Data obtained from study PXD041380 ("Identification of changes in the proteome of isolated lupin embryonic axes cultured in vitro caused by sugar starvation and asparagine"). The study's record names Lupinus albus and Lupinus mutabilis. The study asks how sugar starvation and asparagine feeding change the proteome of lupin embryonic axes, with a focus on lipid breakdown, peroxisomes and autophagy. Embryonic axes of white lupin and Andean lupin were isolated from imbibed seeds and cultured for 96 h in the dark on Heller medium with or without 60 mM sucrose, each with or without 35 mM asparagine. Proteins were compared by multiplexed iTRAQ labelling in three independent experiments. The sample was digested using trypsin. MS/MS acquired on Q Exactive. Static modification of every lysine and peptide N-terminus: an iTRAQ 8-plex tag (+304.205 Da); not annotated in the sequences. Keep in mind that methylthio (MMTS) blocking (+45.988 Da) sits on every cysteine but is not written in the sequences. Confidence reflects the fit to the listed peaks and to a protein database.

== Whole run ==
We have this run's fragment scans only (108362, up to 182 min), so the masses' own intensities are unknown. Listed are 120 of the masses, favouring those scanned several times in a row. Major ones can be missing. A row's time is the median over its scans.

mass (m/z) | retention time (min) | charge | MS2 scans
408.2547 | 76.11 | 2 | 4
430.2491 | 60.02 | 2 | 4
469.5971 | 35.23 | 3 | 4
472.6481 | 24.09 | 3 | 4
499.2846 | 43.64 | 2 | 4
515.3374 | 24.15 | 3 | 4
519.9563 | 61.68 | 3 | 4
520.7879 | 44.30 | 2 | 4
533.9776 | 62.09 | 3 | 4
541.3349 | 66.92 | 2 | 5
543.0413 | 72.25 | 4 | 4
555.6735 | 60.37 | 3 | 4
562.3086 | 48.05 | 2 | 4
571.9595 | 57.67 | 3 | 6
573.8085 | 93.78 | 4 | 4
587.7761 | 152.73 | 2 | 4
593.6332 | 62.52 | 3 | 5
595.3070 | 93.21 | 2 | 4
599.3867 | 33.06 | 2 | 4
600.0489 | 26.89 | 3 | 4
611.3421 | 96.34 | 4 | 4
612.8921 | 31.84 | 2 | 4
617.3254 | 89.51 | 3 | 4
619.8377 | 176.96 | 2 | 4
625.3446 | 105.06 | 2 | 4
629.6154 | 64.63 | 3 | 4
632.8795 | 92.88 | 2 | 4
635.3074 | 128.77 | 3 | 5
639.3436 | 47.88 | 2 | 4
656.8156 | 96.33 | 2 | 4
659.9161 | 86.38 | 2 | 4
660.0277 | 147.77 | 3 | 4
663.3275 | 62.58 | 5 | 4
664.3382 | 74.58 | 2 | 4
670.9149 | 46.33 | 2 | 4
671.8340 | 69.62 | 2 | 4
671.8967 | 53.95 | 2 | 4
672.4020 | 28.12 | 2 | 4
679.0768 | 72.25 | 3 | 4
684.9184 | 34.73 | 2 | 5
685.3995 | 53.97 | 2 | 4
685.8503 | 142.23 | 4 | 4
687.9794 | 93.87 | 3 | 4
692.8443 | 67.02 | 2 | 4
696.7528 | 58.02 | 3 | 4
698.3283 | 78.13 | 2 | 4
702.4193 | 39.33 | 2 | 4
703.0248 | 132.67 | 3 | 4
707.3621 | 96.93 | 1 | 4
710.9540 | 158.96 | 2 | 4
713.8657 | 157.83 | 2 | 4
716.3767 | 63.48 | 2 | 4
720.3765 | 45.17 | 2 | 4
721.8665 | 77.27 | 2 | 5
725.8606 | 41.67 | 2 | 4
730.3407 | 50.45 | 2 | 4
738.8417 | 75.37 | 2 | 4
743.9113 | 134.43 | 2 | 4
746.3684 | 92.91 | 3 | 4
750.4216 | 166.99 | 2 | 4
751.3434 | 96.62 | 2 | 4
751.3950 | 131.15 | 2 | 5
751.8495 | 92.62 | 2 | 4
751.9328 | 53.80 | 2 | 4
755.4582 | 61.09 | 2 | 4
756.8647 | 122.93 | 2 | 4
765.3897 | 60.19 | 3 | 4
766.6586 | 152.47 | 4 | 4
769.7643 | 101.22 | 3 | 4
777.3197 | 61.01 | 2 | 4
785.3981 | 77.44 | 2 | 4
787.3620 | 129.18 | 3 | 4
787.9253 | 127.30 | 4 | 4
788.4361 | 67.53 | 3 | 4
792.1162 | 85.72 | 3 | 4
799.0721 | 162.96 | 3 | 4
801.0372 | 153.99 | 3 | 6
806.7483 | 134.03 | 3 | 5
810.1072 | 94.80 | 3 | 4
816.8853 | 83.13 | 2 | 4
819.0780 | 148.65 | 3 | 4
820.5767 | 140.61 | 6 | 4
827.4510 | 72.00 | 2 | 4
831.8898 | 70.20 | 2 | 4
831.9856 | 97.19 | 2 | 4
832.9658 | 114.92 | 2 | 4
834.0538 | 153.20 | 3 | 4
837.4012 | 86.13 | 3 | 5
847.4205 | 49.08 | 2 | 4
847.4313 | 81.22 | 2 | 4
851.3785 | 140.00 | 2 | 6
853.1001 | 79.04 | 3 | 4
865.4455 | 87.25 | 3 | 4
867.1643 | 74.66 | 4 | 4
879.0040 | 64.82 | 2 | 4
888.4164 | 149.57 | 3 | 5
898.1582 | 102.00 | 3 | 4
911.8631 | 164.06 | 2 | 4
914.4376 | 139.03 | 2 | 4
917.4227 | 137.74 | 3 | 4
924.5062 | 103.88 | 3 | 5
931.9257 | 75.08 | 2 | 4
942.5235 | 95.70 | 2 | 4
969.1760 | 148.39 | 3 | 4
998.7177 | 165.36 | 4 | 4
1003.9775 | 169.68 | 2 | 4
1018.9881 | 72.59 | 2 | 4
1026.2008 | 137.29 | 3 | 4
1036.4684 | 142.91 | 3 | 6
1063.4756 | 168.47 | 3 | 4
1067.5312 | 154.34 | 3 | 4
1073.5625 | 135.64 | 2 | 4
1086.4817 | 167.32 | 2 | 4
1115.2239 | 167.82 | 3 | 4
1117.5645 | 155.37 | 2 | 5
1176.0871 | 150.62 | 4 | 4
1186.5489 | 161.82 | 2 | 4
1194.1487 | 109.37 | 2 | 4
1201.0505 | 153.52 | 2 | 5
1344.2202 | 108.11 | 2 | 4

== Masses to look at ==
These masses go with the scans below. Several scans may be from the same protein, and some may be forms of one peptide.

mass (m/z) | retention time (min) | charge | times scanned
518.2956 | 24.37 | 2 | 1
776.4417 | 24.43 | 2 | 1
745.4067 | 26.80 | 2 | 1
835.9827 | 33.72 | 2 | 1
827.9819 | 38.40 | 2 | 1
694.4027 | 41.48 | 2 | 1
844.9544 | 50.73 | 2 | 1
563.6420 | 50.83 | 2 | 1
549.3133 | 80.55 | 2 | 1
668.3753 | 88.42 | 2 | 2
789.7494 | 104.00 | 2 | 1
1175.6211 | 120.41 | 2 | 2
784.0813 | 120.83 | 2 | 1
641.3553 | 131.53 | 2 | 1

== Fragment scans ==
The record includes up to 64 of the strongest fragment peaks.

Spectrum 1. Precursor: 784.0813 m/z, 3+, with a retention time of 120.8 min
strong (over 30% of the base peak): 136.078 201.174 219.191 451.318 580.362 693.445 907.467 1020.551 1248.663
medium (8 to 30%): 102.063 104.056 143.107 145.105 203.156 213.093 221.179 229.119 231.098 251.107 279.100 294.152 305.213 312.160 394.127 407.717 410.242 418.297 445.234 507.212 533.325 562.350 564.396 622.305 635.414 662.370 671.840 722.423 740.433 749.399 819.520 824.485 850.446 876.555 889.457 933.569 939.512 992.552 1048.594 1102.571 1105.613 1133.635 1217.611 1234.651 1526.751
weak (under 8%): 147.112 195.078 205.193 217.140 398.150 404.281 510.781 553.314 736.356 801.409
Labelled peaks: [(451.318, "y1"), (580.362, "y2"), (693.445, "y3"), (824.485, "y4"), (939.512, "y5"), (1102.571, "y6"), (1217.611, "y7"), (418.297, "b1"), (533.325, "b2"), (662.370, "b3"), (749.399, "b4"), (850.446, "b5"), (907.467, "b6"), (1020.551, "b7"), (1133.635, "b8"), (1248.663, "b9"), (1526.751, "b11"), (562.350, "y2-H2O"), (889.457, "b6-H2O"), (992.552, "a7"), (229.119, "internal ID"), (279.100, "internal DY"), (394.127, "internal DYD"), (507.212, "internal IDYD"), (136.078, "imm(Y)"), (305.213, "whole tag")]
Assignment: LDESTGLIDYDMLEK
Confidence in the match: 0.99
Source protein: Serine hydroxymethyltransferase (Lalb_Chr20g0117671, A0A6A4NPE8, Lupinus albus)

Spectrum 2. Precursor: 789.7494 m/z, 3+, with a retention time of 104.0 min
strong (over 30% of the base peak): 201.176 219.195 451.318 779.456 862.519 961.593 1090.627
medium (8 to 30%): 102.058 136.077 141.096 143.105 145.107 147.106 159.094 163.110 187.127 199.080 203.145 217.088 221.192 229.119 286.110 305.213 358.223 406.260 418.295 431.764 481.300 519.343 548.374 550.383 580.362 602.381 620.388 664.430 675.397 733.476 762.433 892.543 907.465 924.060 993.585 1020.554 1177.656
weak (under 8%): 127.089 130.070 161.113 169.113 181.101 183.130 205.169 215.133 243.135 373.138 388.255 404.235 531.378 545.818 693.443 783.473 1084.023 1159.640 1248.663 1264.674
Labelled peaks: [(451.318, "y1"), (580.362, "y2"), (693.443, "y3"), (418.295, "b1"), (907.465, "b6"), (1020.554, "b7"), (1248.663, "b9"), (136.077, "imm(Y)"), (305.213, "whole tag")]
Assignment: LDESTGLIDYDM(+15.99)LEK via the M+1 peak
Confidence in the match: 0.99
Source protein: Serine hydroxymethyltransferase (Lalb_Chr20g0117671, A0A6A4NPE8, Lupinus albus)

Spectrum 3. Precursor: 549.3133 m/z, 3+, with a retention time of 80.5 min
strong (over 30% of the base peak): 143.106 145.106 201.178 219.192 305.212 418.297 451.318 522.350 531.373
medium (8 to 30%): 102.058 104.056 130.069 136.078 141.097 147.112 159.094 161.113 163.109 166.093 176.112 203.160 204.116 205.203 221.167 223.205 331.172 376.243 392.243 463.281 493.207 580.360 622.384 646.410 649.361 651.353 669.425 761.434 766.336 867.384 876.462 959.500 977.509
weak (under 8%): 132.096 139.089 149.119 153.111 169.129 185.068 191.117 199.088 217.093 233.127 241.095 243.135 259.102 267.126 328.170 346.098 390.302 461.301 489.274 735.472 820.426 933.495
Labelled peaks: [(451.318, "y1"), (522.350, "y2"), (669.425, "y3"), (418.297, "b1"), (646.410, "b3"), (761.434, "b4"), (876.462, "b5"), (977.509, "b6"), (959.500, "b6-H2O"), (390.302, "a1"), (305.212, "whole tag")]
Assignment: ILN(+0.98)DDTFAK
Confidence in the match: 0.99
Source protein: D-3-phosphoglycerate dehydrogenase (LLUT_LOCUS9657, A0AAV1WH32, Lupinus luteus)

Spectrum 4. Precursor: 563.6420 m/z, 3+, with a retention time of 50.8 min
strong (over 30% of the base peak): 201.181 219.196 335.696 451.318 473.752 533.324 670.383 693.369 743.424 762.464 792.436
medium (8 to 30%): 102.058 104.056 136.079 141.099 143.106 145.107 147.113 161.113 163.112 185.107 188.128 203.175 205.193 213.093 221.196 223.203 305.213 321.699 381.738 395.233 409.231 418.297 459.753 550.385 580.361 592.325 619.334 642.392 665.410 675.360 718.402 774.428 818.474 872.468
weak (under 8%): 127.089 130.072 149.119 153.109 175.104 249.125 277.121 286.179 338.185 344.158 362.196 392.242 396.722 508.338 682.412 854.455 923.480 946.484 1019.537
Labelled peaks: no ion series assigned
Assignment: no reliable match

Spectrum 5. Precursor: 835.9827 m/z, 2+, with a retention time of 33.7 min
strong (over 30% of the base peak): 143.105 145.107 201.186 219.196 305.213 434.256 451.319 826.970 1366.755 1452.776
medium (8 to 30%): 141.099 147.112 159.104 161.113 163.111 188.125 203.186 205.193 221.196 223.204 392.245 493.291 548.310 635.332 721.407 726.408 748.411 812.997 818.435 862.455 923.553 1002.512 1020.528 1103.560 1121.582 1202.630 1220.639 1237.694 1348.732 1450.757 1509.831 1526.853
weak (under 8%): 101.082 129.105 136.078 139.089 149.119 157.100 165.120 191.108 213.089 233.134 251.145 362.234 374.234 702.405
Labelled peaks: [(451.319, "y1"), (923.553, "y6"), (1237.694, "y9"), (434.256, "b1"), (635.332, "b3"), (748.411, "b4"), (862.455, "b5"), (1020.528, "b7"), (1121.582, "b8"), (1220.639, "b9"), (1002.512, "b7-H2O"), (1103.560, "b8-H2O"), (1202.630, "b9-H2O"), (826.970, "p-H2O^2+"), (305.213, "whole tag")]
Assignment: ENSINSATVK
Confidence in the match: 0.99
Source protein: Putative aminopyrimidine aminohydrolase (Lalb_Chr02g0148991, A0A6A4QYZ4, Lupinus albus)

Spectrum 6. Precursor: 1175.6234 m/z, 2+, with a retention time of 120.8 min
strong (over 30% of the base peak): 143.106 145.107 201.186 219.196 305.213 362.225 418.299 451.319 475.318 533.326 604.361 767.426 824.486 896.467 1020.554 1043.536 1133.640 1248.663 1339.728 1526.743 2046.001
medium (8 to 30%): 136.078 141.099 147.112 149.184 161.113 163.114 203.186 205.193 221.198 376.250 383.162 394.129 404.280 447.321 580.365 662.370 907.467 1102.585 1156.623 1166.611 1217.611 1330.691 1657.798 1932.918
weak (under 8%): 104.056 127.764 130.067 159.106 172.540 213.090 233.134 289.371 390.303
Same neutral mass as scan 1, at another charge and at about the same time. Recurring here: scan 1's b8, b9, b11, y1, y2, y4, y6 and y7.
Labelled peaks: [(451.319, "y1"), (580.365, "y2"), (824.486, "y4"), (1102.585, "y6"), (1217.611, "y7"), (1330.691, "y8"), (1932.918, "y14"), (418.299, "b1"), (533.326, "b2"), (662.370, "b3"), (907.467, "b6"), (1020.554, "b7"), (1133.640, "b8"), (1248.663, "b9"), (1526.743, "b11"), (1657.798, "b12"), (390.303, "a1"), (1166.611, "p-H2O^2+"), (394.129, "internal DYD"), (136.078, "imm(Y)"), (305.213, "whole tag")]
Assignment: LDESTGLIDYDMLEK
Confidence in the match: 0.99
Source protein: Serine hydroxymethyltransferase (Lalb_Chr20g0117671, A0A6A4NPE8, Lupinus albus)

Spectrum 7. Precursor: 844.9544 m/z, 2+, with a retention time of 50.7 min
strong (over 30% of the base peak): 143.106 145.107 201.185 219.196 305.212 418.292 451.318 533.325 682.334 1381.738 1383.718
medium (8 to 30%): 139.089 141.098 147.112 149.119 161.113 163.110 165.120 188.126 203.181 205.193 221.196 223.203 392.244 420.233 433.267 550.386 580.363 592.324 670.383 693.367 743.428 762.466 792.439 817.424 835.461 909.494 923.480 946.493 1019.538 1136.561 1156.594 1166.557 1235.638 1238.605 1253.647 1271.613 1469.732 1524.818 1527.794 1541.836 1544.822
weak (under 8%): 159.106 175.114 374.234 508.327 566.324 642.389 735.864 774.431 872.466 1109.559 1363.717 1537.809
Labelled peaks: no ion series assigned
Assignment: unassigned

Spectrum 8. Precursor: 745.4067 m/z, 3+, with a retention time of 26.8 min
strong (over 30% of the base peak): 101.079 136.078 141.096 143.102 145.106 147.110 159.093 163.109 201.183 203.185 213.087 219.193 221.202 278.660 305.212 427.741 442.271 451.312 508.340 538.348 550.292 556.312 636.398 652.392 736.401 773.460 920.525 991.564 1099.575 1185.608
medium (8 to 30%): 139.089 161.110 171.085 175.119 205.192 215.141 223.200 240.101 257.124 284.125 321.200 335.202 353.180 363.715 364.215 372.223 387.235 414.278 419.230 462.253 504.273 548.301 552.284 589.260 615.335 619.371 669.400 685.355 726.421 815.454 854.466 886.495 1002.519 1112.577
Labelled peaks: no ion series assigned
Assignment: unidentified

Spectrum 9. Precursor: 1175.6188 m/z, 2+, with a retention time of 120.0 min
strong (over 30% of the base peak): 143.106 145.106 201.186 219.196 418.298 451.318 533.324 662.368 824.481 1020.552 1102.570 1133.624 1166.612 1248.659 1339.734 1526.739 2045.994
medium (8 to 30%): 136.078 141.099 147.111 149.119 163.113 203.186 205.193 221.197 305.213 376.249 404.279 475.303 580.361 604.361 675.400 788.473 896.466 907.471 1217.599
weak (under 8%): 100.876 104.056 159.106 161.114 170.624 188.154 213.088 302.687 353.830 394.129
Same neutral mass as scan 1, at another charge. Recurring here: scan 1's b8, b9, b11, y1, y2, y4, y6 and y7.
Labelled peaks: [(451.318, "y1"), (580.361, "y2"), (824.481, "y4"), (1102.570, "y6"), (1217.599, "y7"), (418.298, "b1"), (533.324, "b2"), (662.368, "b3"), (907.471, "b6"), (1020.552, "b7"), (1133.624, "b8"), (1248.659, "b9"), (1526.739, "b11"), (1166.612, "p-H2O^2+"), (136.078, "imm(Y)"), (305.213, "whole tag")]
Assignment: LDESTGLIDYDMLEK
Confidence in the match: 0.99
Source protein: Serine hydroxymethyltransferase (Lalb_Chr20g0117671, A0A6A4NPE8, Lupinus albus)

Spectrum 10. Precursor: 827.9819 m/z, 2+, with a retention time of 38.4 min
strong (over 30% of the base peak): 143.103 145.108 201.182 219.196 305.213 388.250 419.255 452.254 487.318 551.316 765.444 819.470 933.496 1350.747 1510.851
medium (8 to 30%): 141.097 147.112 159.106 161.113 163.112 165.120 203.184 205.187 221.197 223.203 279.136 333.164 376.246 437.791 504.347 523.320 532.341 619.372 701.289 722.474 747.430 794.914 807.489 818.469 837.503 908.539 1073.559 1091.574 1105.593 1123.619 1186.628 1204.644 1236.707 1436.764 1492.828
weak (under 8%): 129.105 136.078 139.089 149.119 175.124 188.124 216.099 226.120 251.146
Labelled peaks: [(722.474, "y4"), (837.503, "y5"), (908.539, "y6"), (1123.619, "y8"), (1236.707, "y9"), (419.255, "b1"), (532.341, "b2"), (619.372, "b3"), (747.430, "b4"), (818.469, "b5"), (933.496, "b6"), (1091.574, "b8"), (1204.644, "b9"), (1073.559, "b8-H2O"), (1186.628, "b9-H2O"), (504.347, "a2"), (819.470, "p-NH3^2+"), (305.213, "whole tag")]
Assignment: NISQADASIK
Confidence in the match: 0.99
Source protein: D-3-phosphoglycerate dehydrogenase (LLUT_LOCUS9657, A0AAV1WH32, Lupinus luteus)

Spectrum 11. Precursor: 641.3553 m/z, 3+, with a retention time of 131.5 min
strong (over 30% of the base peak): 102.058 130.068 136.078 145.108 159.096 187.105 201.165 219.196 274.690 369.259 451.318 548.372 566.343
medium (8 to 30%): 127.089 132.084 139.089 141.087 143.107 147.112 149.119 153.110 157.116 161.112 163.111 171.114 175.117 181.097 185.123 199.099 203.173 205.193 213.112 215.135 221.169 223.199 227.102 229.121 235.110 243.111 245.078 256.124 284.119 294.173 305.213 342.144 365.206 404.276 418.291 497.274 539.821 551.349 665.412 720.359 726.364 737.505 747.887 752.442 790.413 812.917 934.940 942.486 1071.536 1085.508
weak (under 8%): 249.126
Labelled peaks: no ion series assigned
Assignment: unassigned

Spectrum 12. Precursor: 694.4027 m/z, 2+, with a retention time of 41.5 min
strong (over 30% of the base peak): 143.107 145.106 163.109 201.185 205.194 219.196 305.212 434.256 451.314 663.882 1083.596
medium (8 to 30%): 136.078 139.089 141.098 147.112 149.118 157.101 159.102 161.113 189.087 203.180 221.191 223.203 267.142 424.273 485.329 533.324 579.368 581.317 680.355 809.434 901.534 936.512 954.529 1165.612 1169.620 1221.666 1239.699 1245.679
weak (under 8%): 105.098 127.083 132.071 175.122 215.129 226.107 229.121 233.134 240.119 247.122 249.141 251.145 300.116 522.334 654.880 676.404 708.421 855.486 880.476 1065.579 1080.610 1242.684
Labelled peaks: [(451.314, "y1"), (579.368, "y3"), (708.421, "y4"), (855.486, "y5"), (434.256, "b1"), (533.324, "b2"), (809.434, "b4"), (880.476, "b5"), (305.212, "whole tag")]
Assignment: EVFEAGK
Confidence in the match: 0.90
Source protein: D-3-phosphoglycerate dehydrogenase (LLUT_LOCUS9657, A0AAV1WH32, Lupinus luteus)

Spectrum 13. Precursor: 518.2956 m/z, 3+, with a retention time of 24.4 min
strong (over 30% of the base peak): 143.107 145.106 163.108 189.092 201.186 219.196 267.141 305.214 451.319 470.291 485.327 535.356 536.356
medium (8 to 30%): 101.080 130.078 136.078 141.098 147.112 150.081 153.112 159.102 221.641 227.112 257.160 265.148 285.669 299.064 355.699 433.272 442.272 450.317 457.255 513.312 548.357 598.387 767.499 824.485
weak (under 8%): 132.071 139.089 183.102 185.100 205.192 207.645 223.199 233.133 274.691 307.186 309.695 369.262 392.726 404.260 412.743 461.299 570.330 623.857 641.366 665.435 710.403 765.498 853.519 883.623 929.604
Labelled peaks: [(451.319, "y1"), (598.387, "y2"), (824.485, "y4"), (412.743, "y4^2+"), (442.272, "b1"), (221.641, "b1^2+"), (513.312, "b2"), (257.160, "b2^2+"), (641.366, "b3"), (710.403, "y3-NH3"), (355.699, "b4-H2O^2+"), (305.214, "whole tag")]
Assignment: HAQSPEFK via the M+1 peak
Confidence in the match: 0.75
Source protein: Serine hydroxymethyltransferase (Lalb_Chr20g0117671, A0A6A4NPE8, Lupinus albus), if the peptide is right

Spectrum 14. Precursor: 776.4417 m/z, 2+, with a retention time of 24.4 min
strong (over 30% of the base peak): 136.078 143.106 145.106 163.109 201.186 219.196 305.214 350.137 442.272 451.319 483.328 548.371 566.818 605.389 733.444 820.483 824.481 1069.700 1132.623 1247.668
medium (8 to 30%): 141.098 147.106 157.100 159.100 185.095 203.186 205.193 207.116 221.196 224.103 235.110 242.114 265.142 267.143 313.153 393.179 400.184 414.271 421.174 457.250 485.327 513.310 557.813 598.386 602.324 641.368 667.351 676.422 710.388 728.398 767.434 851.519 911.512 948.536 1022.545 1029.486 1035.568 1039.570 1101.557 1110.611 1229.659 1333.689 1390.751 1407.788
Labelled peaks: [(451.319, "y1"), (598.386, "y2"), (824.481, "y4"), (911.512, "y5"), (1039.570, "y6"), (1110.611, "y7"), (442.272, "b1"), (513.310, "b2"), (641.368, "b3"), (728.398, "b4"), (1101.557, "b7"), (1022.545, "y6-NH3"), (710.388, "b4-H2O"), (414.271, "a1"), (767.434, "p-H2O^2+"), (305.214, "whole tag")]
Assignment: HAQSPEFK
Confidence in the match: 0.99
Source protein: Serine hydroxymethyltransferase (Lalb_Chr20g0117671, A0A6A4NPE8, Lupinus albus)

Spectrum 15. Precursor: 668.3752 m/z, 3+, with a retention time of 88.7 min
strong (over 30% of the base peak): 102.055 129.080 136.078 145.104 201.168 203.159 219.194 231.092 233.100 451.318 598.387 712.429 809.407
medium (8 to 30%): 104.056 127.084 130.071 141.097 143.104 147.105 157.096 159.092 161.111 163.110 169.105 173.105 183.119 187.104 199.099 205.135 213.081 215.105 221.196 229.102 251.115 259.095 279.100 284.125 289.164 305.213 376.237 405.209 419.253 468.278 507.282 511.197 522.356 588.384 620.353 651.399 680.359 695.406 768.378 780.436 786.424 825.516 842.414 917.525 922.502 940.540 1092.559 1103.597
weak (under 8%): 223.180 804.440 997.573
Labelled peaks: [(451.318, "y1"), (522.356, "y2"), (651.399, "y3"), (780.436, "y4"), (419.253, "b1"), (680.359, "b3"), (809.407, "b4"), (922.502, "b5"), (1092.559, "b7-H2O"), (102.055, "imm(E)"), (305.213, "whole tag")]
Assignment: NFNEITSIEEAK
Confidence in the match: 0.90
Source protein: Putative transcription factor C2H2 family (Lalb_Chr08g0240341, A0A6A4Q5U5, Lupinus albus)

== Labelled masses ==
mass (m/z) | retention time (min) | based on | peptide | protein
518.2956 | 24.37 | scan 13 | HAQSPEFK via the M+1 peak (uncertain) | Serine hydroxymethyltransferase (A0A6A4NPE8), if the peptide is right
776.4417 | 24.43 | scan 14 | HAQSPEFK | Serine hydroxymethyltransferase (A0A6A4NPE8)
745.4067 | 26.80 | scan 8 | not assigned | -
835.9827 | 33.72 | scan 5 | ENSINSATVK | Putative aminopyrimidine aminohydrolase (A0A6A4QYZ4)
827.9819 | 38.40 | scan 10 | NISQADASIK | D-3-phosphoglycerate dehydrogenase (A0AAV1WH32)
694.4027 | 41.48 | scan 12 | EVFEAGK | D-3-phosphoglycerate dehydrogenase (A0AAV1WH32)
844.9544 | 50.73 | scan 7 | not assigned | -
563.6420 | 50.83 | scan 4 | not assigned | -
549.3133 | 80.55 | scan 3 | ILN(+0.98)DDTFAK | D-3-phosphoglycerate dehydrogenase (A0AAV1WH32)
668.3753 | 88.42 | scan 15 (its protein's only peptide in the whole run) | NFNEITSIEEAK | Putative transcription factor C2H2 family (A0A6A4Q5U5) (rests on one peptide)
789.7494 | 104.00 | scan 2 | LDESTGLIDYDM(+15.99)LEK via the M+1 peak | Serine hydroxymethyltransferase (A0A6A4NPE8)
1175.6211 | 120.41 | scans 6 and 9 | LDESTGLIDYDMLEK | Serine hydroxymethyltransferase (A0A6A4NPE8)
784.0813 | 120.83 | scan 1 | LDESTGLIDYDMLEK | Serine hydroxymethyltransferase (A0A6A4NPE8)
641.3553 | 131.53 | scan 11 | not assigned | -

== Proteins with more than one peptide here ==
- Scans 1, 2, 6, 9 and 14: 2 peptides of Serine hydroxymethyltransferase (Lalb_Chr20g0117671, A0A6A4NPE8, Lupinus albus). These scans cover residues 230-244 and 365-372 of its 528 residues. Scan 13 may belong here too.
- Scans 3, 10 and 12: 3 peptides of D-3-phosphoglycerate dehydrogenase (LLUT_LOCUS9657, A0AAV1WH32, Lupinus luteus). These scans cover residues 136-142, 195-204 and 291-299 of its 623 residues.